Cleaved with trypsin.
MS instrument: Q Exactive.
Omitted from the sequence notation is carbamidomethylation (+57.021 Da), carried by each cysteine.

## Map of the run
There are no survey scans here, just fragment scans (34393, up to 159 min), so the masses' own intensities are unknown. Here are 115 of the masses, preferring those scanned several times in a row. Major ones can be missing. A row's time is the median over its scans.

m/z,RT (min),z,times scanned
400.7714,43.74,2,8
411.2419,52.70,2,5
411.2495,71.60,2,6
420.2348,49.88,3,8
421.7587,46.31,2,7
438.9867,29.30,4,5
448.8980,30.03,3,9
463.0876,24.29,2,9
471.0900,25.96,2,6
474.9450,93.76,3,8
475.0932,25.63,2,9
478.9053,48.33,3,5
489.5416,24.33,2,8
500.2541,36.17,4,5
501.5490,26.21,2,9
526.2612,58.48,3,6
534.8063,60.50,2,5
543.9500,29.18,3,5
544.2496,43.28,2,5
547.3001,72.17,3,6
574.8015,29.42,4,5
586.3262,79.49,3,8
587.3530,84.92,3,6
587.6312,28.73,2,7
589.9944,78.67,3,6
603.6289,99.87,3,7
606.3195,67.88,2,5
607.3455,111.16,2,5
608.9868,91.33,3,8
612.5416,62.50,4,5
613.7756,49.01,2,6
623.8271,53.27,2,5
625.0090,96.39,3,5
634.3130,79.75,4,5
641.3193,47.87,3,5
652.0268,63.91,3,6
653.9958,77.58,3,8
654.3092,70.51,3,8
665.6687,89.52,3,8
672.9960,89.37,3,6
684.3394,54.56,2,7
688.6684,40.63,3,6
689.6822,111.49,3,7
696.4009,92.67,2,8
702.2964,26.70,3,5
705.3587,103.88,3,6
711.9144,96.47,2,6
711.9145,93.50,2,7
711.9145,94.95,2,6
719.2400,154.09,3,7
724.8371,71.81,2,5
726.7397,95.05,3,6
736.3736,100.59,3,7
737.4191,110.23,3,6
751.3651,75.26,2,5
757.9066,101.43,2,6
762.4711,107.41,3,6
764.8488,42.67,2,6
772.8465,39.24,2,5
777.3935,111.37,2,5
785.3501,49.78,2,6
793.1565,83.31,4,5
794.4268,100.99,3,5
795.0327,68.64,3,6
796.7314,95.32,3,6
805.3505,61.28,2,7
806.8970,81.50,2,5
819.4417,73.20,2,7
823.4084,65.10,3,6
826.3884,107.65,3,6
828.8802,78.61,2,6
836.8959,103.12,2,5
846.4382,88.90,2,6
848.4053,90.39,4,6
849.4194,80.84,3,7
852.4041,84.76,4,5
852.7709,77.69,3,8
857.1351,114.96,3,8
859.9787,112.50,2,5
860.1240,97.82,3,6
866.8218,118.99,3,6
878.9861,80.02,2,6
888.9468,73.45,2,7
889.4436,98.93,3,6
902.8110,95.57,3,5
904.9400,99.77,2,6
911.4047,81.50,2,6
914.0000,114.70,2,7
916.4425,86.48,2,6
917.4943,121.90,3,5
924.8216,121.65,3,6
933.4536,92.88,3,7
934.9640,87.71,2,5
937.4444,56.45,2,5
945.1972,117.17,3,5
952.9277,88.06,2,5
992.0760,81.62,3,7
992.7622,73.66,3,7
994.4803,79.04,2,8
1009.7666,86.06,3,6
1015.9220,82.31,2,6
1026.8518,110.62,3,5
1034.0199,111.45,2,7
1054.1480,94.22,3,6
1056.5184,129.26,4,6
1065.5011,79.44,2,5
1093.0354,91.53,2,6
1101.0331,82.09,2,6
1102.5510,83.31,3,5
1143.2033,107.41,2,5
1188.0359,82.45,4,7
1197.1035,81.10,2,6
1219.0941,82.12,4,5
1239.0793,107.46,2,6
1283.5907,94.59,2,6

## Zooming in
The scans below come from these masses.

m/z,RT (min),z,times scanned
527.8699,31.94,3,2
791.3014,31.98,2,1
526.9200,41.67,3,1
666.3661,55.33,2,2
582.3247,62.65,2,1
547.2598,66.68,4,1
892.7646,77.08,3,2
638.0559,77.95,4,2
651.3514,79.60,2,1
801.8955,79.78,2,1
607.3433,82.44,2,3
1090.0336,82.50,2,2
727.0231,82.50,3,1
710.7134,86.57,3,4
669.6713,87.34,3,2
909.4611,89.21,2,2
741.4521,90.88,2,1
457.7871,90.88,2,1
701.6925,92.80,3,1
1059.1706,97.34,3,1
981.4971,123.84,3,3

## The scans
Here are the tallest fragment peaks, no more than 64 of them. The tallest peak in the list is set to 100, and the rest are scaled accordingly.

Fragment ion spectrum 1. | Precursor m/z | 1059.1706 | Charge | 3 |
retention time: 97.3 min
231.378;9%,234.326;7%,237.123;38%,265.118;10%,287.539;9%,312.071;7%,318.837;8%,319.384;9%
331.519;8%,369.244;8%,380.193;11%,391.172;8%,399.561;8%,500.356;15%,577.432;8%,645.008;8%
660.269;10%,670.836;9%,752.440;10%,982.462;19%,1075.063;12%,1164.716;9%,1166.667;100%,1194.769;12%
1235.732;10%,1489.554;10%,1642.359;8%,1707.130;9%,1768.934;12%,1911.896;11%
Top candidate: TYTANDMCAPPANGPSFVDPGFIHDVLLR
Chance of being right: 60%
Alternatives: something else - 40%
Peak annotations:
231.378;9% [?],234.326;7% [?],237.123;38% [a(2)],265.118;10% [b(2)],287.539;9% [?],312.071;7% [?],318.837;8% [?],319.384;9% [?]
331.519;8% [?],369.244;8% [?],380.193;11% [PPAN internal],391.172;8% [?],399.561;8% [?],500.356;15% [y(4)],577.432;8% [?],645.008;8% [?]
660.269;10% [?],670.836;9% [?],752.440;10% [y(6)],982.462;19% [?],1075.063;12% [?],1164.716;9% [?],1166.667;100% [y(10)],1194.769;12% [?]
1235.732;10% [?],1489.554;10% [?],1642.359;8% [?],1707.130;9% [?],1768.934;12% [y(16)],1911.896;11% [?]

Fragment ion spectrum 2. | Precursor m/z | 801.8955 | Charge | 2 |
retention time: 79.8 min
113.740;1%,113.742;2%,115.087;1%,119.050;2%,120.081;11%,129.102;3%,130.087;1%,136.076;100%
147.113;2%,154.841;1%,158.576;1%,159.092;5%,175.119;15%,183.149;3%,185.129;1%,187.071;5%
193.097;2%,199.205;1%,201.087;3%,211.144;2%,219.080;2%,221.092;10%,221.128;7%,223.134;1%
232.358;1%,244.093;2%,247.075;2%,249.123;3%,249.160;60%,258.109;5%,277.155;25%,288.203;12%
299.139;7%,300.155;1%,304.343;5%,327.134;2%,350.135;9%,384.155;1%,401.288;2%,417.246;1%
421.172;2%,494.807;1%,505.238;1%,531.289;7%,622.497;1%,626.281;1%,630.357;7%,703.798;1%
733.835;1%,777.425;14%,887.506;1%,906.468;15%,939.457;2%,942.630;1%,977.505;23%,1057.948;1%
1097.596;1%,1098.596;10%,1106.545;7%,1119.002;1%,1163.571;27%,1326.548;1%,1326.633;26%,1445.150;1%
Top candidate: LYYGEAEFVNELR
Chance of being right: 99%
Peak annotations:
113.740;1% [?],113.742;2% [?],115.087;1% [?],119.050;2% [?],120.081;11% [immonium F],129.102;3% [?],130.087;1% [?],136.076;100% [immonium Y]
147.113;2% [?],154.841;1% [?],158.576;1% [?],159.092;5% [?],175.119;15% [y(1)],183.149;3% [?],185.129;1% [?],187.071;5% [GE internal]
193.097;2% [YG-28 internal],199.205;1% [?],201.087;3% [EA internal],211.144;2% [?],219.080;2% [?],221.092;10% [YG internal],221.128;7% [?],223.134;1% [?]
232.358;1% [?],244.093;2% [NE internal],247.075;2% [?],249.123;3% [?],249.160;60% [a(2)],258.109;5% [GEA internal],277.155;25% [b(2)],288.203;12% [y(2)]
299.139;7% [YY-28 internal],300.155;1% [?],304.343;5% [?],327.134;2% [YY internal],350.135;9% [YGE internal],384.155;1% [YYG internal],401.288;2% [?],417.246;1% [y(3)]
421.172;2% [YGEA internal],494.807;1% [?],505.238;1% [?],531.289;7% [y(4)],622.497;1% [?],626.281;1% [b(5)],630.357;7% [y(5)],703.798;1% [?]
733.835;1% [?],777.425;14% [y(6)],887.506;1% [?],906.468;15% [y(7)],939.457;2% [?],942.630;1% [?],977.505;23% [y(8)],1057.948;1% [?]
1097.596;1% [?],1098.596;10% [?],1106.545;7% [y(9)],1119.002;1% [?],1163.571;27% [y(10)],1326.548;1% [?],1326.633;26% [y(11)],1445.150;1% [?]

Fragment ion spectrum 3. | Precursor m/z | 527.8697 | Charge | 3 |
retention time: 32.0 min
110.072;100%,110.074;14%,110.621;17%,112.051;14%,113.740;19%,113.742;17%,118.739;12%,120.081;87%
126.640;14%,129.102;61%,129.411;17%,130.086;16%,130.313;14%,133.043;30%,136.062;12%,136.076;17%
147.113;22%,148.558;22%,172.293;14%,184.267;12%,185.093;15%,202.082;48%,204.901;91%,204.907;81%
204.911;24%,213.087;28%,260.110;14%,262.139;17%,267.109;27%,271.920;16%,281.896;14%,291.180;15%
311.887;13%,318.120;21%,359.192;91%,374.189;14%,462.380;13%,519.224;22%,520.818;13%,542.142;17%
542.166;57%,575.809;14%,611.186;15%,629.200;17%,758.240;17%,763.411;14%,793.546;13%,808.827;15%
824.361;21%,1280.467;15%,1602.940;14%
Top candidate: HECDSETGFCPDK
Chance of being right: 99%
Peak annotations:
110.072;100% [immonium H],110.074;14% [?],110.621;17% [?],112.051;14% [?],113.740;19% [?],113.742;17% [?],118.739;12% [?],120.081;87% [immonium F]
126.640;14% [?],129.102;61% [y(1)-18],129.411;17% [?],130.086;16% [y(1)-17],130.313;14% [?],133.043;30% [immonium C(cam)],136.062;12% [?],136.076;17% [?]
147.113;22% [y(1)],148.558;22% [?],172.293;14% [?],184.267;12% [?],185.093;15% [?],202.082;48% [?],204.901;91% [?],204.907;81% [?]
204.911;24% [?],213.087;28% [?],260.110;14% [?],262.139;17% [y(2)],267.109;27% [b(2)],271.920;16% [?],281.896;14% [?],291.180;15% [?]
311.887;13% [?],318.120;21% [?],359.192;91% [y(3)],374.189;14% [?],462.380;13% [?],519.224;22% [y(4)],520.818;13% [?],542.142;17% [?]
542.166;57% [b(4)],575.809;14% [?],611.186;15% [b(5)-18],629.200;17% [b(5)],758.240;17% [b(6)],763.411;14% [?],793.546;13% [?],808.827;15% [?]
824.361;21% [y(7)],1280.467;15% [?],1602.940;14% [?]

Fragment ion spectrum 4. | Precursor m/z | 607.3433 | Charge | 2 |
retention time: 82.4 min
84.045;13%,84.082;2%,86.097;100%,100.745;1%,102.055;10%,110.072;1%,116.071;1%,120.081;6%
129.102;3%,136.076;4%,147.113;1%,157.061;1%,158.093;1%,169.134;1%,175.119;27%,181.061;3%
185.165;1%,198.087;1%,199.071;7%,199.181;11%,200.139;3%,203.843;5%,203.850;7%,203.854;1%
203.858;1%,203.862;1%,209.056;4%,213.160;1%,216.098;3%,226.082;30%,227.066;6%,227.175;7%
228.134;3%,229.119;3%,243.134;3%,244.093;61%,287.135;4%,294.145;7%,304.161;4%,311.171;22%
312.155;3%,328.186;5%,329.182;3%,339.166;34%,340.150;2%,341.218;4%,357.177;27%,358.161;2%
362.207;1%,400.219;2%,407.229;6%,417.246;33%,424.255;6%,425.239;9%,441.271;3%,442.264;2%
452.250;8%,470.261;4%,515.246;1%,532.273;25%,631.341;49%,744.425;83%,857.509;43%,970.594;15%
Top candidate: ENLLLVDLER
Chance of being right: 99%
Peak annotations:
84.045;13% [immonium E-18],84.082;2% [?],86.097;100% [immonium L/I],100.745;1% [?],102.055;10% [a(1)],110.072;1% [?],116.071;1% [?],120.081;6% [?]
129.102;3% [?],136.076;4% [?],147.113;1% [?],157.061;1% [?],158.093;1% [y(1)-17],169.134;1% [?],175.119;27% [y(1)],181.061;3% [?]
185.165;1% [LV-28 internal],198.087;1% [?],199.071;7% [?],199.181;11% [LL-28 internal],200.139;3% [NL-28 internal],203.843;5% [?],203.850;7% [?],203.854;1% [?]
203.858;1% [?],203.862;1% [?],209.056;4% [?],213.160;1% [LV internal],216.098;3% [a(2)],226.082;30% [b(2)-18],227.066;6% [b(2)-17],227.175;7% [LL internal]
228.134;3% [NL internal],229.119;3% [DL internal],243.134;3% [LE internal],244.093;61% [b(2)],287.135;4% [y(2)-17],294.145;7% [?],304.161;4% [y(2)],311.171;22% [?]
312.155;3% [?],328.186;5% [LVD internal],329.182;3% [a(3)],339.166;34% [b(3)-18],340.150;2% [b(3)-17],341.218;4% [NLL internal],357.177;27% [b(3)],358.161;2% [DLE internal]
362.207;1% [?],400.219;2% [y(3)-17],407.229;6% [?],417.246;33% [y(3)],424.255;6% [?],425.239;9% [?],441.271;3% [LLVD internal],442.264;2% [a(4)]
452.250;8% [b(4)-18],470.261;4% [b(4)],515.246;1% [y(4)-17],532.273;25% [y(4)],631.341;49% [y(5)],744.425;83% [y(6)],857.509;43% [y(7)],970.594;15% [y(8)]

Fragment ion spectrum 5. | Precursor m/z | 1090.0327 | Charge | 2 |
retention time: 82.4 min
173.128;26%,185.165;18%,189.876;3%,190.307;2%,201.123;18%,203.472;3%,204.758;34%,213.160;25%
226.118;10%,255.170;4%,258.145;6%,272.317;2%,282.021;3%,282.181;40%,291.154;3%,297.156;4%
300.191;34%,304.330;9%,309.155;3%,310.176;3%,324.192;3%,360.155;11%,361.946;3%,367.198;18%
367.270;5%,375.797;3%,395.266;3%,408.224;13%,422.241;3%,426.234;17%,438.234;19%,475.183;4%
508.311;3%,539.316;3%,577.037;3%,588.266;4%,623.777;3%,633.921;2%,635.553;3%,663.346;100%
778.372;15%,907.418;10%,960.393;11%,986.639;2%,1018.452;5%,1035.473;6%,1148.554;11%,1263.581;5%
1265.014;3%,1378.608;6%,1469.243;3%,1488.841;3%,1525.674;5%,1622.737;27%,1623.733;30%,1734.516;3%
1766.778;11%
Top candidate: VVSIGSPFEDLQEDPQAGYK
Chance of being right: 90%
Peak annotations:
173.128;26% [?],185.165;18% [?],189.876;3% [?],190.307;2% [?],201.123;18% [?],203.472;3% [?],204.758;34% [?],213.160;25% [?]
226.118;10% [?],255.170;4% [?],258.145;6% [SIG internal],272.317;2% [?],282.021;3% [?],282.181;40% [VSI-18 internal],291.154;3% [?],297.156;4% [PQA internal]
300.191;34% [VSI internal],304.330;9% [?],309.155;3% [?],310.176;3% [y(2)],324.192;3% [?],360.155;11% [?],361.946;3% [?],367.198;18% [y(3)]
367.270;5% [?],375.797;3% [?],395.266;3% [?],408.224;13% [?],422.241;3% [?],426.234;17% [?],438.234;19% [y(4)],475.183;4% [?]
508.311;3% [?],539.316;3% [?],577.037;3% [?],588.266;4% [?],623.777;3% [y(11)-17^2],633.921;2% [?],635.553;3% [?],663.346;100% [y(6)]
778.372;15% [y(7)],907.418;10% [y(8)],960.393;11% [?],986.639;2% [?],1018.452;5% [y(9)-17],1035.473;6% [y(9)],1148.554;11% [y(10)],1263.581;5% [y(11)]
1265.014;3% [?],1378.608;6% [?],1469.243;3% [?],1488.841;3% [?],1525.674;5% [?],1622.737;27% [?],1623.733;30% [?],1734.516;3% [?]
1766.778;11% [?]

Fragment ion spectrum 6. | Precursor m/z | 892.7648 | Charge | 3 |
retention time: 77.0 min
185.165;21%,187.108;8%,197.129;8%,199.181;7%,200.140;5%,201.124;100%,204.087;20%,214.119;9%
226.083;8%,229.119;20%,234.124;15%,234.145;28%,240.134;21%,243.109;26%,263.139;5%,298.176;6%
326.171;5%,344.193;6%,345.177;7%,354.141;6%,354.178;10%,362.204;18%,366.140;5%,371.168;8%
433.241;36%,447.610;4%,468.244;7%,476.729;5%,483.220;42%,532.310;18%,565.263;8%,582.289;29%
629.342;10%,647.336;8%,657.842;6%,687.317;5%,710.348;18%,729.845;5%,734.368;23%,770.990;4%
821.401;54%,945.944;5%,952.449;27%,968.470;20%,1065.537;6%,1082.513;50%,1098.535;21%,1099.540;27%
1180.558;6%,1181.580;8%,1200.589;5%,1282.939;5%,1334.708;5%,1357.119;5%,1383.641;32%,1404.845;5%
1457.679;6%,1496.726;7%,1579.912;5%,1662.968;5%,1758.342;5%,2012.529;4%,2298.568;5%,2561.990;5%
Top candidate: DIPAANEVQNQISDVNFSSDVAQSK
Chance of being right: 99%
Peak annotations:
185.165;21% [?],187.108;8% [?],197.129;8% [?],199.181;7% [?],200.140;5% [?],201.124;100% [a(2)],204.087;20% [?],214.119;9% [VN internal]
226.083;8% [?],229.119;20% [b(2)],234.124;15% [?],234.145;28% [y(2)],240.134;21% [PAA internal],243.109;26% [QN internal],263.139;5% [?],298.176;6% [a(3)]
326.171;5% [b(3)],344.193;6% [y(3)-18],345.177;7% [y(3)-17],354.141;6% [?],354.178;10% [PAAN internal],362.204;18% [y(3)],366.140;5% [?],371.168;8% [QNQ internal]
433.241;36% [y(4)],447.610;4% [?],468.244;7% [b(5)],476.729;5% [?],483.220;42% [PAANE internal],532.310;18% [y(5)],565.263;8% [b(6)-17],582.289;29% [b(6)]
629.342;10% [?],647.336;8% [y(6)],657.842;6% [?],687.317;5% [?],710.348;18% [?],729.845;5% [?],734.368;23% [y(7)],770.990;4% [?]
821.401;54% [y(8)],945.944;5% [?],952.449;27% [?],968.470;20% [y(9)],1065.537;6% [?],1082.513;50% [y(10)],1098.535;21% [?],1099.540;27% [?]
1180.558;6% [b(11)],1181.580;8% [y(11)],1200.589;5% [?],1282.939;5% [?],1334.708;5% [?],1357.119;5% [?],1383.641;32% [y(13)],1404.845;5% [?]
1457.679;6% [?],1496.726;7% [y(14)],1579.912;5% [?],1662.968;5% [?],1758.342;5% [?],2012.529;4% [?],2298.568;5% [?],2561.990;5% [?]

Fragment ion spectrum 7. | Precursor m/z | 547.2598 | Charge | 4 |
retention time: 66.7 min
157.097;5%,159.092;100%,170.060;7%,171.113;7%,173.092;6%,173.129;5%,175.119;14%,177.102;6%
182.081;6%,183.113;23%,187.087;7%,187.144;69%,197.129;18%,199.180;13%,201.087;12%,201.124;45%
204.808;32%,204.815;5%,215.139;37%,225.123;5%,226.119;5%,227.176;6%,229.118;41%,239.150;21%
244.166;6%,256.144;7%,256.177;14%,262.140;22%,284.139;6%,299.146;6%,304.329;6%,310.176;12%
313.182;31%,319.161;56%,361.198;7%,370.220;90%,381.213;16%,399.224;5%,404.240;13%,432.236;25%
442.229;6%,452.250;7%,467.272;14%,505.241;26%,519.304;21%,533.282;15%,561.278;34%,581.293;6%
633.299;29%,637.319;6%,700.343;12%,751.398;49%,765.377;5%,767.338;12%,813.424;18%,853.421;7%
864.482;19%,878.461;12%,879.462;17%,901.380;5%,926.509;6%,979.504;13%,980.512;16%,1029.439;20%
Top candidate: VRNPWGNEREWEGAWGDK
Chance of being right: 90%
Peak annotations:
157.097;5% [?],159.092;100% [immonium W],170.060;7% [?],171.113;7% [?],173.092;6% [?],173.129;5% [?],175.119;14% [?],177.102;6% [b(3)-17^2]
182.081;6% [?],183.113;23% [?],187.087;7% [?],187.144;69% [?],197.129;18% [?],199.180;13% [?],201.087;12% [?],201.124;45% [?]
204.808;32% [?],204.815;5% [?],215.139;37% [?],225.123;5% [?],226.119;5% [?],227.176;6% [?],229.118;41% [?],239.150;21% [b(2)-17]
244.166;6% [?],256.144;7% [?],256.177;14% [b(2)],262.140;22% [y(2)],284.139;6% [?],299.146;6% [?],304.329;6% [?],310.176;12% [?]
313.182;31% [?],319.161;56% [y(3)],361.198;7% [?],370.220;90% [b(3)],381.213;16% [?],399.224;5% [?],404.240;13% [?],432.236;25% [?]
442.229;6% [?],452.250;7% [?],467.272;14% [b(4)],505.241;26% [y(4)],519.304;21% [?],533.282;15% [?],561.278;34% [?],581.293;6% [?]
633.299;29% [y(6)],637.319;6% [?],700.343;12% [?],751.398;49% [?],765.377;5% [?],767.338;12% [y(13)^2],813.424;18% [?],853.421;7% [?]
864.482;19% [?],878.461;12% [?],879.462;17% [?],901.380;5% [?],926.509;6% [?],979.504;13% [?],980.512;16% [?],1029.439;20% [?]

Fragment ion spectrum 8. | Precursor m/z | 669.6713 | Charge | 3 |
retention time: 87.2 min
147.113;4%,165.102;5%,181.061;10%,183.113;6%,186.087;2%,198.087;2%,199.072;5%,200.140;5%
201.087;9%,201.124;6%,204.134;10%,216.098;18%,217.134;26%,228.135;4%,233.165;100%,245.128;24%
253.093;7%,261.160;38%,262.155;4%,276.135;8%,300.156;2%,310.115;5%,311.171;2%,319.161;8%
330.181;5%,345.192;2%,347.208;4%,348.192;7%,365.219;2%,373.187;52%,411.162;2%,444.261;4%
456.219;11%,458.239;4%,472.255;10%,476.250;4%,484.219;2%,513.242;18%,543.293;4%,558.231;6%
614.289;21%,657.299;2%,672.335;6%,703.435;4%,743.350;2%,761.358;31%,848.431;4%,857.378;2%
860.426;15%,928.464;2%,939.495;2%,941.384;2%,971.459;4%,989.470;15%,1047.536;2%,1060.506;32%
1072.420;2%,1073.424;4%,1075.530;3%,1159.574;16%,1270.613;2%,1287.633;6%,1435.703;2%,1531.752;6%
Top candidate: FLSQPFQVAEVFTGHDGK
Chance of being right: 99%
Peak annotations:
147.113;4% [y(1)],165.102;5% [?],181.061;10% [?],183.113;6% [LS-18 internal],186.087;2% [?],198.087;2% [SQ-18 internal],199.072;5% [?],200.140;5% [QV-28 internal]
201.087;9% [AE internal],201.124;6% [LS internal],204.134;10% [y(2)],216.098;18% [SQ internal],217.134;26% [PF-28 internal],228.135;4% [QV internal],233.165;100% [a(2)],245.128;24% [PF internal]
253.093;7% [HD internal],261.160;38% [b(2)],262.155;4% [?],276.135;8% [FQ internal],300.156;2% [VAE internal],310.115;5% [GHD internal],311.171;2% [?],319.161;8% [y(3)]
330.181;5% [b(3)-18],345.192;2% [?],347.208;4% [?],348.192;7% [b(3)],365.219;2% [?],373.187;52% [QPF internal],411.162;2% [TGHD internal],444.261;4% [?]
456.219;11% [y(4)],458.239;4% [b(4)-18],472.255;10% [PFQV internal],476.250;4% [b(4)],484.219;2% [?],513.242;18% [y(5)],543.293;4% [PFQVA internal],558.231;6% [?]
614.289;21% [y(6)],657.299;2% [?],672.335;6% [PFQVAE internal],703.435;4% [?],743.350;2% [y(7)-18],761.358;31% [y(7)],848.431;4% [b(7)],857.378;2% [?]
860.426;15% [y(8)],928.464;2% [?],939.495;2% [?],941.384;2% [?],971.459;4% [y(9)-18],989.470;15% [y(9)],1047.536;2% [?],1060.506;32% [y(10)]
1072.420;2% [?],1073.424;4% [?],1075.530;3% [?],1159.574;16% [y(11)],1270.613;2% [y(12)-17],1287.633;6% [y(12)],1435.703;2% [?],1531.752;6% [y(14)]

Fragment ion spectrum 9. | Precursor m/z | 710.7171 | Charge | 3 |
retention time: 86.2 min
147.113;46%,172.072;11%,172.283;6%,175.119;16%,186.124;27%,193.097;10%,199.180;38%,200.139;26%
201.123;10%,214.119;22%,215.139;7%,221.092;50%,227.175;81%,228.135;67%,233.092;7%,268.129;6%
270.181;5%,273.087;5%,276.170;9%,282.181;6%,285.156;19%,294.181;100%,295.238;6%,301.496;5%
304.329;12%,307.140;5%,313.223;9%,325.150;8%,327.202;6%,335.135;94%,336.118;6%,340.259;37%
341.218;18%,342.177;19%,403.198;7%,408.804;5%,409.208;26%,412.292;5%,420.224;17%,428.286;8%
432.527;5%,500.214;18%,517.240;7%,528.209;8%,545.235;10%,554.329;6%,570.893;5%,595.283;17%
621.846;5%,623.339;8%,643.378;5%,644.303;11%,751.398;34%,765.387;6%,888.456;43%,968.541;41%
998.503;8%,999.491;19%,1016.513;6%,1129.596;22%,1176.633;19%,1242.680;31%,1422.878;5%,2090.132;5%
Top candidate: YGNLNVAGVLIQHGATIDFK
Chance of being right: 99%
Peak annotations:
147.113;46% [y(1)],172.072;11% [GN internal],172.283;6% [?],175.119;16% [?],186.124;27% [NV-28 internal],193.097;10% [a(2)],199.180;38% [LI-28 internal],200.139;26% [NL-28 internal]
201.123;10% [?],214.119;22% [NV internal],215.139;7% [TI internal],221.092;50% [b(2)],227.175;81% [LI internal],228.135;67% [NL internal],233.092;7% [?],268.129;6% [?]
270.181;5% [GVL internal],273.087;5% [?],276.170;9% [y(2)-18],282.181;6% [?],285.156;19% [GNL internal],294.181;100% [y(2)],295.238;6% [?],301.496;5% [?]
304.329;12% [?],307.140;5% [a(3)],313.223;9% [?],325.150;8% [?],327.202;6% [LNV internal],335.135;94% [b(3)],336.118;6% [?],340.259;37% [?]
341.218;18% [AGVL internal],342.177;19% [NLN internal],403.198;7% [?],408.804;5% [?],409.208;26% [y(3)],412.292;5% [?],420.224;17% [?],428.286;8% [?]
432.527;5% [?],500.214;18% [?],517.240;7% [?],528.209;8% [?],545.235;10% [b(5)-17],554.329;6% [?],570.893;5% [?],595.283;17% [?]
621.846;5% [y(11)^2],623.339;8% [y(5)],643.378;5% [?],644.303;11% [b(6)-17],751.398;34% [y(7)],765.387;6% [?],888.456;43% [b(9)],968.541;41% [?]
998.503;8% [y(9)-18],999.491;19% [y(9)-17],1016.513;6% [y(9)],1129.596;22% [y(10)],1176.633;19% [?],1242.680;31% [b(12)],1422.878;5% [?],2090.132;5% [?]

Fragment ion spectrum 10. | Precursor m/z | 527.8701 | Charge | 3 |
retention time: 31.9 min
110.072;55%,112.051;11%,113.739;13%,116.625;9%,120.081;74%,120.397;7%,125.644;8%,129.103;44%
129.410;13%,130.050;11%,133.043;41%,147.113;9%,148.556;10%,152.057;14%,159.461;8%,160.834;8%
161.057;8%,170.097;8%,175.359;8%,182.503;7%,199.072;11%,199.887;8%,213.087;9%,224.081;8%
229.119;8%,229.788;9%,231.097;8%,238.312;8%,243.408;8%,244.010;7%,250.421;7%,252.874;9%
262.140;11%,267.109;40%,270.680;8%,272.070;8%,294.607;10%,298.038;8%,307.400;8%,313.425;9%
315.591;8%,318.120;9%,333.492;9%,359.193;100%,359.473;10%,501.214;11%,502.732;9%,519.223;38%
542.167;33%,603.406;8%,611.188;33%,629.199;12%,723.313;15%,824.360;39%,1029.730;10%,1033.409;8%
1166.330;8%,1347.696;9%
The same precursor as scan 3 and at about the same time. The peaks in common include scan 3's b(2), b(4), b(5), y(1), y(2), y(3), y(4) and y(7).
Top candidate: HECDSETGFCPDK
Chance of being right: 99%
Peak annotations:
110.072;55% [immonium H],112.051;11% [?],113.739;13% [?],116.625;9% [?],120.081;74% [immonium F],120.397;7% [?],125.644;8% [?],129.103;44% [y(1)-18]
129.410;13% [?],130.050;11% [?],133.043;41% [immonium C(cam)],147.113;9% [y(1)],148.556;10% [?],152.057;14% [?],159.461;8% [?],160.834;8% [?]
161.057;8% [?],170.097;8% [?],175.359;8% [?],182.503;7% [?],199.072;11% [?],199.887;8% [?],213.087;9% [PD internal],224.081;8% [?]
229.119;8% [?],229.788;9% [?],231.097;8% [ET internal],238.312;8% [?],243.408;8% [?],244.010;7% [?],250.421;7% [?],252.874;9% [?]
262.140;11% [y(2)],267.109;40% [b(2)],270.680;8% [?],272.070;8% [?],294.607;10% [?],298.038;8% [?],307.400;8% [?],313.425;9% [?]
315.591;8% [?],318.120;9% [?],333.492;9% [?],359.193;100% [y(3)],359.473;10% [?],501.214;11% [y(4)-18],502.732;9% [?],519.223;38% [y(4)]
542.167;33% [b(4)],603.406;8% [?],611.188;33% [b(5)-18],629.199;12% [b(5)],723.313;15% [y(6)],824.360;39% [y(7)],1029.730;10% [?],1033.409;8% [?]
1166.330;8% [?],1347.696;9% [?]

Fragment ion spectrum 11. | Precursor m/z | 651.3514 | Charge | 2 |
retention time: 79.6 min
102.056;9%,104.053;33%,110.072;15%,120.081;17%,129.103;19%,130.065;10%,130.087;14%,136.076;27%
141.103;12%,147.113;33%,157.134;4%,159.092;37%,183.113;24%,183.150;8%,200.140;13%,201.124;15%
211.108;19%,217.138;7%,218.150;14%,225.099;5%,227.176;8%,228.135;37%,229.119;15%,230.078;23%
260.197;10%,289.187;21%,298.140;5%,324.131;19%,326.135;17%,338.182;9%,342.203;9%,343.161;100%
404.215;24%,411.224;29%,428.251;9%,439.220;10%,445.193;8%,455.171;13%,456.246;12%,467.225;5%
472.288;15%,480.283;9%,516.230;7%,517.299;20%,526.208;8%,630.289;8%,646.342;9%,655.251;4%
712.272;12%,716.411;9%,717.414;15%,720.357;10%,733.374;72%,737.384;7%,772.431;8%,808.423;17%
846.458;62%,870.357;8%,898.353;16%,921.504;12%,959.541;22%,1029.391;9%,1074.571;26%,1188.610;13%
Top candidate: INDLLSELDAAK
Chance of being right: 99%
Peak annotations:
102.056;9% [immonium E],104.053;33% [?],110.072;15% [?],120.081;17% [?],129.103;19% [y(1)-18],130.065;10% [?],130.087;14% [y(1)-17],136.076;27% [?]
141.103;12% [?],147.113;33% [y(1)],157.134;4% [?],159.092;37% [?],183.113;24% [?],183.150;8% [?],200.140;13% [a(2)],201.124;15% [y(2)-17]
211.108;19% [b(2)-17],217.138;7% [?],218.150;14% [y(2)],225.099;5% [?],227.176;8% [LL internal],228.135;37% [b(2)],229.119;15% [DL internal],230.078;23% [ND internal]
260.197;10% [?],289.187;21% [y(3)],298.140;5% [?],324.131;19% [?],326.135;17% [b(3)-17],338.182;9% [?],342.203;9% [DLL internal],343.161;100% [b(3)]
404.215;24% [y(4)],411.224;29% [?],428.251;9% [a(4)],439.220;10% [b(4)-17],445.193;8% [SELD internal],455.171;13% [?],456.246;12% [b(4)],467.225;5% [?]
472.288;15% [?],480.283;9% [?],516.230;7% [?],517.299;20% [y(5)],526.208;8% [?],630.289;8% [?],646.342;9% [y(6)],655.251;4% [?]
712.272;12% [?],716.411;9% [?],717.414;15% [?],720.357;10% [?],733.374;72% [y(7)],737.384;7% [?],772.431;8% [?],808.423;17% [?]
846.458;62% [y(8)],870.357;8% [?],898.353;16% [?],921.504;12% [?],959.541;22% [y(9)],1029.391;9% [?],1074.571;26% [y(10)],1188.610;13% [y(11)]

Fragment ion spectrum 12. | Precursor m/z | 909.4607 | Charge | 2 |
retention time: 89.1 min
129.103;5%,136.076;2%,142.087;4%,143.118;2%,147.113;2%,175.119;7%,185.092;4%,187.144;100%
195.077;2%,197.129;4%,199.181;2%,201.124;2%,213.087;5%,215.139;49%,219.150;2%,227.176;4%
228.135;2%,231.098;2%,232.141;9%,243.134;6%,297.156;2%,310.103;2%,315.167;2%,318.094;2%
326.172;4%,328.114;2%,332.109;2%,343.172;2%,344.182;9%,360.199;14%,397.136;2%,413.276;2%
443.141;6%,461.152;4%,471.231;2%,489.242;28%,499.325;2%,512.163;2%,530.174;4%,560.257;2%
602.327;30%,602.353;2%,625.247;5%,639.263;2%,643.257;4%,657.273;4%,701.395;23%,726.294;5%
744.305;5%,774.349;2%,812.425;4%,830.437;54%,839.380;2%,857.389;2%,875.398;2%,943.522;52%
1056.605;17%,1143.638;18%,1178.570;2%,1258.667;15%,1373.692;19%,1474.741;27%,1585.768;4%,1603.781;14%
Top candidate: none found

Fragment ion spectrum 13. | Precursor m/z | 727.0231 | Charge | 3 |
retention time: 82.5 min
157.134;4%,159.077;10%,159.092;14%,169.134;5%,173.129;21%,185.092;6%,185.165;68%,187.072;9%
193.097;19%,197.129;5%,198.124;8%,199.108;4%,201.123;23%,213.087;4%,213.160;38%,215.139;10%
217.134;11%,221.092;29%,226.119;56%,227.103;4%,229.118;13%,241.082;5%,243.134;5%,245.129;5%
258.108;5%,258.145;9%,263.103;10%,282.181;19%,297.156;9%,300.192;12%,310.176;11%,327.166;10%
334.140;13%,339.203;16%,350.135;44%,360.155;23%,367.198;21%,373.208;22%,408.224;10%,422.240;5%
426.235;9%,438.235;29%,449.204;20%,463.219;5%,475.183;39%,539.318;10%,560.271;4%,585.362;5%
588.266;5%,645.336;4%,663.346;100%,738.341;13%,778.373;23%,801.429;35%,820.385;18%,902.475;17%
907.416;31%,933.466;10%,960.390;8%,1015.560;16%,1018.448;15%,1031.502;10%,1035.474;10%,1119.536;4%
Same neutral mass as scan 5, at another charge and at about the same time. The peaks in common include scan 5's y(2), y(3), y(4), y(6), y(7), y(8) and y(9).
Top candidate: VVSIGSPFEDLQEDPQAGYK
Chance of being right: 90%
Peak annotations:
157.134;4% [?],159.077;10% [?],159.092;14% [?],169.134;5% [?],173.129;21% [?],185.092;6% [?],185.165;68% [?],187.072;9% [?]
193.097;19% [?],197.129;5% [?],198.124;8% [?],199.108;4% [?],201.123;23% [?],213.087;4% [?],213.160;38% [?],215.139;10% [?]
217.134;11% [?],221.092;29% [?],226.119;56% [?],227.103;4% [?],229.118;13% [?],241.082;5% [?],243.134;5% [?],245.129;5% [?]
258.108;5% [?],258.145;9% [SIG internal],263.103;10% [?],282.181;19% [VSI-18 internal],297.156;9% [PQA internal],300.192;12% [VSI internal],310.176;11% [y(2)],327.166;10% [?]
334.140;13% [?],339.203;16% [?],350.135;44% [?],360.155;23% [?],367.198;21% [y(3)],373.208;22% [?],408.224;10% [?],422.240;5% [?]
426.235;9% [?],438.235;29% [y(4)],449.204;20% [?],463.219;5% [?],475.183;39% [?],539.318;10% [?],560.271;4% [?],585.362;5% [?]
588.266;5% [?],645.336;4% [?],663.346;100% [y(6)],738.341;13% [?],778.373;23% [y(7)],801.429;35% [?],820.385;18% [?],902.475;17% [?]
907.416;31% [y(8)],933.466;10% [?],960.390;8% [?],1015.560;16% [?],1018.448;15% [y(9)-17],1031.502;10% [b(10)],1035.474;10% [y(9)],1119.536;4% [?]

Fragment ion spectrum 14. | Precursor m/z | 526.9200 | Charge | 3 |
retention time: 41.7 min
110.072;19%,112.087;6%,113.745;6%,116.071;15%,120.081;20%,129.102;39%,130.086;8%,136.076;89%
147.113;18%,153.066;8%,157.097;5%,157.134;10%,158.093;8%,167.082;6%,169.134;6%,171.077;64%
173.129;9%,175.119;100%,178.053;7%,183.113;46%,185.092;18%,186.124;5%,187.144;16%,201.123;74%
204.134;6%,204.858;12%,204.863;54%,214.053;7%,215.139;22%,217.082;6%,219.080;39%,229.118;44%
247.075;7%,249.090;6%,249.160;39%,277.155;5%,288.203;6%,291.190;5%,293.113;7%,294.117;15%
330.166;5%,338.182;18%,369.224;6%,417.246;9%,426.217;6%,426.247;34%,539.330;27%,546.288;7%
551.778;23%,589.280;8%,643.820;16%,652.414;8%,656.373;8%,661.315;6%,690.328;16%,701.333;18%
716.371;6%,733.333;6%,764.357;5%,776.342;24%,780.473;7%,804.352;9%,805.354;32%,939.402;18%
Top candidate: LDTM(ox)AAEREELER
Chance of being right: 99%
Peak annotations:
110.072;19% [?],112.087;6% [immonium R-17],113.745;6% [?],116.071;15% [?],120.081;20% [?],129.102;39% [?],130.086;8% [?],136.076;89% [?]
147.113;18% [?],153.066;8% [?],157.097;5% [?],157.134;10% [?],158.093;8% [y(1)-17],167.082;6% [?],169.134;6% [?],171.077;64% [?]
173.129;9% [?],175.119;100% [y(1)],178.053;7% [?],183.113;46% [?],185.092;18% [?],186.124;5% [?],187.144;16% [?],201.123;74% [a(2)]
204.134;6% [?],204.858;12% [?],204.863;54% [?],214.053;7% [?],215.139;22% [?],217.082;6% [?],219.080;39% [?],229.118;44% [b(2)]
247.075;7% [?],249.090;6% [?],249.160;39% [?],277.155;5% [?],288.203;6% [?],291.190;5% [?],293.113;7% [?],294.117;15% [?]
330.166;5% [b(3)],338.182;18% [?],369.224;6% [?],417.246;9% [y(3)],426.217;6% [?],426.247;34% [?],539.330;27% [?],546.288;7% [y(4)]
551.778;23% [y(9)^2],589.280;8% [?],643.820;16% [?],652.414;8% [?],656.373;8% [?],661.315;6% [?],690.328;16% [?],701.333;18% [y(12)-64^2]
716.371;6% [?],733.333;6% [y(12)^2],764.357;5% [?],776.342;24% [?],780.473;7% [?],804.352;9% [?],805.354;32% [?],939.402;18% [?]

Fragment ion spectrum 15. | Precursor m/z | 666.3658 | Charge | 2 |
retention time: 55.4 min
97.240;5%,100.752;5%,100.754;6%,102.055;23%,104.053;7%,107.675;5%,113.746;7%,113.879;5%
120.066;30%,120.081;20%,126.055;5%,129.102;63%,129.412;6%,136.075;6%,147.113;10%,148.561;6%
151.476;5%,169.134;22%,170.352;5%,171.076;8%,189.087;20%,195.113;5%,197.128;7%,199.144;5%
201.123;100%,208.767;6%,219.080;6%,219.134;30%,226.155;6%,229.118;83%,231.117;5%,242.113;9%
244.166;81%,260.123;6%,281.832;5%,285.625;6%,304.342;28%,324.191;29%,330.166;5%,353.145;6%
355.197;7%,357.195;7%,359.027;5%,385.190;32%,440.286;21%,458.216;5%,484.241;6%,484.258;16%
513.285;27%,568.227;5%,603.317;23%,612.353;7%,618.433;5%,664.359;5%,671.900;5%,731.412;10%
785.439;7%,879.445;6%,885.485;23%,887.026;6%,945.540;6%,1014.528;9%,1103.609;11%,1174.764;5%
Top candidate: VETGTLKPGMVVT
Chance of being right: 99%
Peak annotations:
97.240;5% [?],100.752;5% [?],100.754;6% [?],102.055;23% [y(1)-18],104.053;7% [immonium M],107.675;5% [?],113.746;7% [?],113.879;5% [?]
120.066;30% [y(1)],120.081;20% [?],126.055;5% [?],129.102;63% [?],129.412;6% [?],136.075;6% [?],147.113;10% [?],148.561;6% [?]
151.476;5% [?],169.134;22% [?],170.352;5% [?],171.076;8% [?],189.087;20% [?],195.113;5% [?],197.128;7% [?],199.144;5% [?]
201.123;100% [a(2)],208.767;6% [?],219.080;6% [?],219.134;30% [y(2)],226.155;6% [?],229.118;83% [b(2)],231.117;5% [?],242.113;9% [TGT-18 internal]
244.166;81% [?],260.123;6% [TGT internal],281.832;5% [?],285.625;6% [?],304.342;28% [?],324.191;29% [?],330.166;5% [b(3)],353.145;6% [?]
355.197;7% [?],357.195;7% [?],359.027;5% [?],385.190;32% [PGMV internal],440.286;21% [TLKP internal],458.216;5% [?],484.241;6% [?],484.258;16% [PGMVV internal]
513.285;27% [?],568.227;5% [?],603.317;23% [y(6)],612.353;7% [?],618.433;5% [?],664.359;5% [?],671.900;5% [?],731.412;10% [y(7)]
785.439;7% [?],879.445;6% [?],885.485;23% [?],887.026;6% [?],945.540;6% [y(9)],1014.528;9% [b(10)],1103.609;11% [y(11)],1174.764;5% [?]

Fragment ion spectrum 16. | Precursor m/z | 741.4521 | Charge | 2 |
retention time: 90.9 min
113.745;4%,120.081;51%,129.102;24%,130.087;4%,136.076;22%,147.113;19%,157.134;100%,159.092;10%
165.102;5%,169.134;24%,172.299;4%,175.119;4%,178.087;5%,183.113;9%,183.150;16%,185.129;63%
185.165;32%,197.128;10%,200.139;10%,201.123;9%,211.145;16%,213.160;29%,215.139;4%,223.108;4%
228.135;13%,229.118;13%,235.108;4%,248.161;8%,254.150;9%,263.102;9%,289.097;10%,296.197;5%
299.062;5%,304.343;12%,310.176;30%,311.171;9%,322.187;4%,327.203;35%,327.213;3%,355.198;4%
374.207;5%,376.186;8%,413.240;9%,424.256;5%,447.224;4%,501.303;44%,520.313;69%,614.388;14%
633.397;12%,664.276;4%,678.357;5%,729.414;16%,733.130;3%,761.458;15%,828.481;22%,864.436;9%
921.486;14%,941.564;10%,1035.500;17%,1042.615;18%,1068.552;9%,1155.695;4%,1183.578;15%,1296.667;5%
Top candidate: VLNLTLVDLPGVTK
Chance of being right: 99%
Peak annotations:
113.745;4% [?],120.081;51% [?],129.102;24% [y(1)-18],130.087;4% [y(1)-17],136.076;22% [?],147.113;19% [y(1)],157.134;100% [?],159.092;10% [?]
165.102;5% [?],169.134;24% [?],172.299;4% [?],175.119;4% [?],178.087;5% [?],183.113;9% [?],183.150;16% [?],185.129;63% [?]
185.165;32% [a(2)],197.128;10% [?],200.139;10% [?],201.123;9% [?],211.145;16% [?],213.160;29% [b(2)],215.139;4% [?],223.108;4% [?]
228.135;13% [?],229.118;13% [?],235.108;4% [?],248.161;8% [y(2)],254.150;9% [PGV internal],263.102;9% [?],289.097;10% [?],296.197;5% [?]
299.062;5% [?],304.343;12% [?],310.176;30% [b(3)-17],311.171;9% [?],322.187;4% [?],327.203;35% [b(3)],327.213;3% [?],355.198;4% [PGVT internal]
374.207;5% [?],376.186;8% [?],413.240;9% [?],424.256;5% [?],447.224;4% [?],501.303;44% [y(5)],520.313;69% [?],614.388;14% [y(6)]
633.397;12% [?],664.276;4% [?],678.357;5% [?],729.414;16% [y(7)],733.130;3% [?],761.458;15% [?],828.481;22% [y(8)],864.436;9% [?]
921.486;14% [?],941.564;10% [y(9)],1035.500;17% [?],1042.615;18% [y(10)],1068.552;9% [?],1155.695;4% [y(11)],1183.578;15% [?],1296.667;5% [?]

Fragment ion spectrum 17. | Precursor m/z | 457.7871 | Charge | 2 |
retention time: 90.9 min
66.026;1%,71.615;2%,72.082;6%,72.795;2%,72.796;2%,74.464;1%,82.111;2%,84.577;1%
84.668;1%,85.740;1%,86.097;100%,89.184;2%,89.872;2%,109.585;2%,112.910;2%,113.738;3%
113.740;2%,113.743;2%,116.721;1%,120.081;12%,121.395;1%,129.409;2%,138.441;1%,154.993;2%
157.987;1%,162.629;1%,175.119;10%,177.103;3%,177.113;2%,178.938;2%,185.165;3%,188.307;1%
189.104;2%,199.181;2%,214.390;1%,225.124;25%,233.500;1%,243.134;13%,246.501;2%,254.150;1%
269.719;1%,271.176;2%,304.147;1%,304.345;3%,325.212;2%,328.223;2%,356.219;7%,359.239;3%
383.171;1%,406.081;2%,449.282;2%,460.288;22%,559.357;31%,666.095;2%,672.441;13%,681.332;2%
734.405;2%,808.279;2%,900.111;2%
Top candidate: no confident match

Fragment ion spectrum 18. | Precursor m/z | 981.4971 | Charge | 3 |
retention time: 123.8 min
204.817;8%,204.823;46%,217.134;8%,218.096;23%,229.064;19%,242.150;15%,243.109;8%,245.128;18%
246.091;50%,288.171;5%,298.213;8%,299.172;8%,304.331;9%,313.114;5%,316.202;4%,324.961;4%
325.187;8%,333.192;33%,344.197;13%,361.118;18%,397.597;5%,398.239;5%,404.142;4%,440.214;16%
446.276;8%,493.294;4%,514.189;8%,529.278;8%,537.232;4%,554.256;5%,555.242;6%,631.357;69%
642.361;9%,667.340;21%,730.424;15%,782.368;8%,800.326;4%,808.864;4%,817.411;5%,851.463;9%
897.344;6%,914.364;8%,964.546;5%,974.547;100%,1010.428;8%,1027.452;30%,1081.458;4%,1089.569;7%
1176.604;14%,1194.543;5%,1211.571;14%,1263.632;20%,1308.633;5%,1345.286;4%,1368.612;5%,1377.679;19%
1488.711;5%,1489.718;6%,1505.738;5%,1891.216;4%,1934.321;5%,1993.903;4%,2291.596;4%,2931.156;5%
Top candidate: NMDPLNDNIIALLQNSSDPFVGQLWK
Chance of being right: 99%
Peak annotations:
204.817;8% [?],204.823;46% [?],217.134;8% [PF-28 internal],218.096;23% [a(2)],229.064;19% [b(2)-17],242.150;15% [LQ internal],243.109;8% [QN internal],245.128;18% [PF internal]
246.091;50% [b(2)],288.171;5% [?],298.213;8% [IIA internal],299.172;8% [GQL internal],304.331;9% [?],313.114;5% [?],316.202;4% [?],324.961;4% [?]
325.187;8% [PLN internal],333.192;33% [y(2)],344.197;13% [PFV internal],361.118;18% [b(3)],397.597;5% [?],398.239;5% [VGQL internal],404.142;4% [NSSD internal],440.214;16% [DPLN internal]
446.276;8% [y(3)],493.294;4% [?],514.189;8% [?],529.278;8% [PFVGQ internal],537.232;4% [?],554.256;5% [PLNDN internal],555.242;6% [?],631.357;69% [y(5)]
642.361;9% [PFVGQL internal],667.340;21% [PLNDNI internal],730.424;15% [y(6)],782.368;8% [?],800.326;4% [b(7)],808.864;4% [?],817.411;5% [?],851.463;9% [?]
897.344;6% [b(8)-17],914.364;8% [b(8)],964.546;5% [?],974.547;100% [y(8)],1010.428;8% [b(9)-17],1027.452;30% [b(9)],1081.458;4% [?],1089.569;7% [y(9)]
1176.604;14% [y(10)],1194.543;5% [b(11)-17],1211.571;14% [b(11)],1263.632;20% [y(11)],1308.633;5% [?],1345.286;4% [?],1368.612;5% [?],1377.679;19% [y(12)]
1488.711;5% [y(13)-17],1489.718;6% [y(13)-17 iso1],1505.738;5% [y(13)],1891.216;4% [?],1934.321;5% [?],1993.903;4% [?],2291.596;4% [?],2931.156;5% [?]

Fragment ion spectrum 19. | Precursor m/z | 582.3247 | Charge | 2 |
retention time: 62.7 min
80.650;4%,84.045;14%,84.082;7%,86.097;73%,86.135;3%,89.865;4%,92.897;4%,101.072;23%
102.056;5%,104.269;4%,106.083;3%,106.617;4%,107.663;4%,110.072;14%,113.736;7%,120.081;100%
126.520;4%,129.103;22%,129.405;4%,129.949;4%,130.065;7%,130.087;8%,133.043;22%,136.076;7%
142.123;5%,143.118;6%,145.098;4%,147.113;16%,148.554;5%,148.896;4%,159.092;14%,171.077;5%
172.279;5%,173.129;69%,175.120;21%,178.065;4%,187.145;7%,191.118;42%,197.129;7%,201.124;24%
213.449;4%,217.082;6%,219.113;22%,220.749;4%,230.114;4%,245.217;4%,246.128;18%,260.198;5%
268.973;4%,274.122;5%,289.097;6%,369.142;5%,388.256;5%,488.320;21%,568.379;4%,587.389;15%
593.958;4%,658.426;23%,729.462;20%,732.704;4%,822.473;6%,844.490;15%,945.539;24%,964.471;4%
Top candidate: FATDAAVTVLR
Chance of being right: 99%
Peak annotations:
80.650;4% [?],84.045;14% [?],84.082;7% [?],86.097;73% [immonium L/I],86.135;3% [?],89.865;4% [?],92.897;4% [?],101.072;23% [?]
102.056;5% [?],104.269;4% [?],106.083;3% [?],106.617;4% [?],107.663;4% [?],110.072;14% [?],113.736;7% [?],120.081;100% [immonium F]
126.520;4% [?],129.103;22% [?],129.405;4% [?],129.949;4% [?],130.065;7% [?],130.087;8% [?],133.043;22% [?],136.076;7% [?]
142.123;5% [?],143.118;6% [?],145.098;4% [?],147.113;16% [?],148.554;5% [?],148.896;4% [?],159.092;14% [?],171.077;5% [?]
172.279;5% [?],173.129;69% [VT-28 internal],175.120;21% [y(1)],178.065;4% [?],187.145;7% [?],191.118;42% [a(2)],197.129;7% [?],201.124;24% [VT internal]
213.449;4% [?],217.082;6% [TD internal],219.113;22% [b(2)],220.749;4% [?],230.114;4% [?],245.217;4% [?],246.128;18% [?],260.198;5% [?]
268.973;4% [?],274.122;5% [?],289.097;6% [?],369.142;5% [?],388.256;5% [?],488.320;21% [y(4)],568.379;4% [?],587.389;15% [y(5)]
593.958;4% [?],658.426;23% [y(6)],729.462;20% [y(7)],732.704;4% [?],822.473;6% [?],844.490;15% [y(8)],945.539;24% [y(9)],964.471;4% [?]

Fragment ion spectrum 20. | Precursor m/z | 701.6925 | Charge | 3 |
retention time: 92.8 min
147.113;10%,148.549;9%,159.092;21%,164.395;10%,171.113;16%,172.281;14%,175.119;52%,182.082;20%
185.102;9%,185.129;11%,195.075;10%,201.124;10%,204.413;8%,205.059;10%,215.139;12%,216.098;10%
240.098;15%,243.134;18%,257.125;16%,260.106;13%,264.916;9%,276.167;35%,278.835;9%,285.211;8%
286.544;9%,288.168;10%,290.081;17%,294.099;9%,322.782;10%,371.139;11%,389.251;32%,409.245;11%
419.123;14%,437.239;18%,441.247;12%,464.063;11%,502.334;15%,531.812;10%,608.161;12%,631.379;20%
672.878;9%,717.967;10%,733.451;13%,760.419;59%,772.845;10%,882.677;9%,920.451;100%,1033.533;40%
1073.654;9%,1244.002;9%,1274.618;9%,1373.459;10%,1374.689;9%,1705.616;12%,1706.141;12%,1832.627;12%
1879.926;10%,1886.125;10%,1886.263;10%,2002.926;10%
Top candidate: IAQQMQLEQICEELLTR
Chance of being right: 99%
Peak annotations:
147.113;10% [?],148.549;9% [?],159.092;21% [?],164.395;10% [?],171.113;16% [?],172.281;14% [?],175.119;52% [y(1)],182.082;20% [?]
185.102;9% [?],185.129;11% [b(2)],195.075;10% [?],201.124;10% [?],204.413;8% [?],205.059;10% [?],215.139;12% [?],216.098;10% [?]
240.098;15% [?],243.134;18% [?],257.125;16% [?],260.106;13% [?],264.916;9% [?],276.167;35% [y(2)],278.835;9% [?],285.211;8% [?]
286.544;9% [?],288.168;10% [?],290.081;17% [?],294.099;9% [?],322.782;10% [?],371.139;11% [?],389.251;32% [y(3)],409.245;11% [?]
419.123;14% [CEE internal],437.239;18% [?],441.247;12% [b(4)],464.063;11% [?],502.334;15% [y(4)],531.812;10% [?],608.161;12% [?],631.379;20% [y(5)]
672.878;9% [?],717.967;10% [?],733.451;13% [?],760.419;59% [y(6)],772.845;10% [?],882.677;9% [?],920.451;100% [y(7)],1033.533;40% [y(8)]
1073.654;9% [?],1244.002;9% [?],1274.618;9% [?],1373.459;10% [?],1374.689;9% [?],1705.616;12% [?],1706.141;12% [?],1832.627;12% [?]
1879.926;10% [?],1886.125;10% [?],1886.263;10% [?],2002.926;10% [?]

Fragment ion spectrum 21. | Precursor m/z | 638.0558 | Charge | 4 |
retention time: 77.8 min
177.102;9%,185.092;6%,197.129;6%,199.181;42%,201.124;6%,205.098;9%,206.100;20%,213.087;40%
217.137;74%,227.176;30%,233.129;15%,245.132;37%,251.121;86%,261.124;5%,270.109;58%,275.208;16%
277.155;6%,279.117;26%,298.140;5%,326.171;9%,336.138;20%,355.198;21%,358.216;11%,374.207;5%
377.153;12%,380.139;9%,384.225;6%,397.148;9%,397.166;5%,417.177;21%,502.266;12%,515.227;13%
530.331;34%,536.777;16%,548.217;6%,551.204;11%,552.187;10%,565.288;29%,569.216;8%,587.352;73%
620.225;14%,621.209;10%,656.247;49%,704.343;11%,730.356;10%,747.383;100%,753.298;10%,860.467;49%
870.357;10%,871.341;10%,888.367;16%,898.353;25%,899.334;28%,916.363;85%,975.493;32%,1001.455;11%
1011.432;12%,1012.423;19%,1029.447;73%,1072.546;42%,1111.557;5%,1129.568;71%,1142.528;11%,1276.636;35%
Top candidate: QMHGDSPYLIMFGPDICGPGTKK
Chance of being right: 99%
Peak annotations:
177.102;9% [FG-28 internal],185.092;6% [SP internal],197.129;6% [?],199.181;42% [LI-28 internal],201.124;6% [?],205.098;9% [FG internal],206.100;20% [?],213.087;40% [PD internal]
217.137;74% [IM-28 internal],227.176;30% [LI internal],233.129;15% [PY-28 internal],245.132;37% [IM internal],251.121;86% [MF-28 internal],261.124;5% [PY internal],270.109;58% [GPD internal],275.208;16% [y(2)]
277.155;6% [YL internal],279.117;26% [MF internal],298.140;5% [?],326.171;9% [PDI internal],336.138;20% [MFG internal],355.198;21% [?],358.216;11% [LIM internal],374.207;5% [PYL internal]
377.153;12% [b(7)^2],380.139;9% [b(3)-17],384.225;6% [PGTK internal],397.148;9% [HGDS internal],397.166;5% [b(3)],417.177;21% [FGPD internal],502.266;12% [?],515.227;13% [b(9)^2]
530.331;34% [y(5)],536.777;16% [y(10)^2],548.217;6% [?],551.204;11% [b(5)-18],552.187;10% [b(5)-17],565.288;29% [y(11)^2],569.216;8% [b(5)],587.352;73% [y(6)]
620.225;14% [?],621.209;10% [?],656.247;49% [b(6)],704.343;11% [y(13)^2],730.356;10% [y(7)-17],747.383;100% [y(7)],753.298;10% [b(7)],860.467;49% [y(8)]
870.357;10% [?],871.341;10% [?],888.367;16% [a(8)],898.353;25% [b(8)-18],899.334;28% [b(8)-17],916.363;85% [b(8)],975.493;32% [y(9)],1001.455;11% [a(9)]
1011.432;12% [b(9)-18],1012.423;19% [b(9)-17],1029.447;73% [b(9)],1072.546;42% [y(10)],1111.557;5% [y(11)-18],1129.568;71% [y(11)],1142.528;11% [b(10)],1276.636;35% [y(12)]

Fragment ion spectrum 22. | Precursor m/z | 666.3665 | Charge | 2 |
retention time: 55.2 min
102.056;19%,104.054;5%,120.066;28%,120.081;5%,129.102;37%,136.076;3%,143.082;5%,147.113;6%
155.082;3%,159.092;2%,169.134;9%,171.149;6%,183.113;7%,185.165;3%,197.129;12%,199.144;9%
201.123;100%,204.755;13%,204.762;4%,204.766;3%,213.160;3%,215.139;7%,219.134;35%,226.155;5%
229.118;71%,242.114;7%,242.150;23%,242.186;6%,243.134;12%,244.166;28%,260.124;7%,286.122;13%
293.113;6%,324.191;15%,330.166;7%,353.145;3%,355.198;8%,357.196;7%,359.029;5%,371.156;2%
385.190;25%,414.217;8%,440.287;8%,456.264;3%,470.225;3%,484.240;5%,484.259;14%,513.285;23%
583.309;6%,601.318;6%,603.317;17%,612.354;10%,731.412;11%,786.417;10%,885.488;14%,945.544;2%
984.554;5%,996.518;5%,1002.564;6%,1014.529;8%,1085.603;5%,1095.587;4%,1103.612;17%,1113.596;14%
Same precursor as scan 15 and at about the same time. Shared peaks include that scan's b(3), b(10), y(1), y(2), y(6), y(7), y(9) and y(11).
Top candidate: VETGTLKPGMVVT
Chance of being right: 99%
Peak annotations:
102.056;19% [y(1)-18],104.054;5% [immonium M],120.066;28% [y(1)],120.081;5% [?],129.102;37% [?],136.076;3% [?],143.082;5% [?],147.113;6% [?]
155.082;3% [PG internal],159.092;2% [?],169.134;9% [?],171.149;6% [VV-28 internal],183.113;7% [?],185.165;3% [?],197.129;12% [TL-18 internal],199.144;9% [VV internal]
201.123;100% [a(2)],204.755;13% [?],204.762;4% [?],204.766;3% [?],213.160;3% [?],215.139;7% [TL internal],219.134;35% [y(2)],226.155;5% [KP internal]
229.118;71% [b(2)],242.114;7% [TGT-18 internal],242.150;23% [?],242.186;6% [LK internal],243.134;12% [?],244.166;28% [?],260.124;7% [TGT internal],286.122;13% [PGM internal]
293.113;6% [?],324.191;15% [?],330.166;7% [b(3)],353.145;3% [?],355.198;8% [?],357.196;7% [?],359.029;5% [?],371.156;2% [?]
385.190;25% [PGMV internal],414.217;8% [KPGM internal],440.287;8% [TLKP internal],456.264;3% [?],470.225;3% [b(5)-18],484.240;5% [?],484.259;14% [PGMVV internal],513.285;23% [?]
583.309;6% [b(6)-18],601.318;6% [b(6)],603.317;17% [y(6)],612.354;10% [?],731.412;11% [y(7)],786.417;10% [?],885.488;14% [?],945.544;2% [y(9)]
984.554;5% [y(10)-18],996.518;5% [b(10)-18],1002.564;6% [y(10)],1014.529;8% [b(10)],1085.603;5% [y(11)-18],1095.587;4% [b(11)-18],1103.612;17% [y(11)],1113.596;14% [b(11)]

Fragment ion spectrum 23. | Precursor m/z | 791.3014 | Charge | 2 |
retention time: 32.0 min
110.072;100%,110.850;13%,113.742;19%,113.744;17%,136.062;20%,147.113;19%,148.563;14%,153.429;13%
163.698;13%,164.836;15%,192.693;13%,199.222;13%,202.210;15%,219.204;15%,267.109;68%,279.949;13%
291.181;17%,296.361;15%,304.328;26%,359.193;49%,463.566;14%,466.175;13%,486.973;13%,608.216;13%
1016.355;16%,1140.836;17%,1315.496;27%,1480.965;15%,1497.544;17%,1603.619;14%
The same neutral mass as scan 10, in a different charge state and at about the same time. Shared peaks include that scan's b(2), y(1) and y(3).
Top candidate: HECDSETGFCPDK
Chance of being right: 90%
Peak annotations:
110.072;100% [immonium H],110.850;13% [?],113.742;19% [?],113.744;17% [?],136.062;20% [?],147.113;19% [y(1)],148.563;14% [?],153.429;13% [?]
163.698;13% [?],164.836;15% [?],192.693;13% [?],199.222;13% [?],202.210;15% [?],219.204;15% [?],267.109;68% [b(2)],279.949;13% [?]
291.181;17% [?],296.361;15% [?],304.328;26% [?],359.193;49% [y(3)],463.566;14% [?],466.175;13% [TGFC internal],486.973;13% [?],608.216;13% [?]
1016.355;16% [?],1140.836;17% [?],1315.496;27% [y(11)],1480.965;15% [?],1497.544;17% [?],1603.619;14% [?]

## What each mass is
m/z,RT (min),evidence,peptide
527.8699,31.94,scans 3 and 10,HECDSETGFCPDK
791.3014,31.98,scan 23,HECDSETGFCPDK
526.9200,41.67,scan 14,LDTM(ox)AAEREELER
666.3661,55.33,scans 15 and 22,VETGTLKPGMVVT
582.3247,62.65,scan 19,FATDAAVTVLR
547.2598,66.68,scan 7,VRNPWGNEREWEGAWGDK
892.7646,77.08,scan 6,DIPAANEVQNQISDVNFSSDVAQSK
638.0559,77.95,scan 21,QMHGDSPYLIMFGPDICGPGTKK
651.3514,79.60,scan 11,INDLLSELDAAK
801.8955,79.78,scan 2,LYYGEAEFVNELR
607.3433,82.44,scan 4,ENLLLVDLER
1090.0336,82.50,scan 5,VVSIGSPFEDLQEDPQAGYK
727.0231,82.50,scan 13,VVSIGSPFEDLQEDPQAGYK
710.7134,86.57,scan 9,YGNLNVAGVLIQHGATIDFK
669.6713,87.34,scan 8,FLSQPFQVAEVFTGHDGK
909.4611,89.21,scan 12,unknown
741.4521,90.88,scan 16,VLNLTLVDLPGVTK
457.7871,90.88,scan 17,unknown
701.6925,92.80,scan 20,IAQQMQLEQICEELLTR
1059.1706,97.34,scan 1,TYTANDMCAPPANGPSFVDPGFIHDVLLR (uncertain)
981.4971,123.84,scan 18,NMDPLNDNIIALLQNSSDPFVGQLWK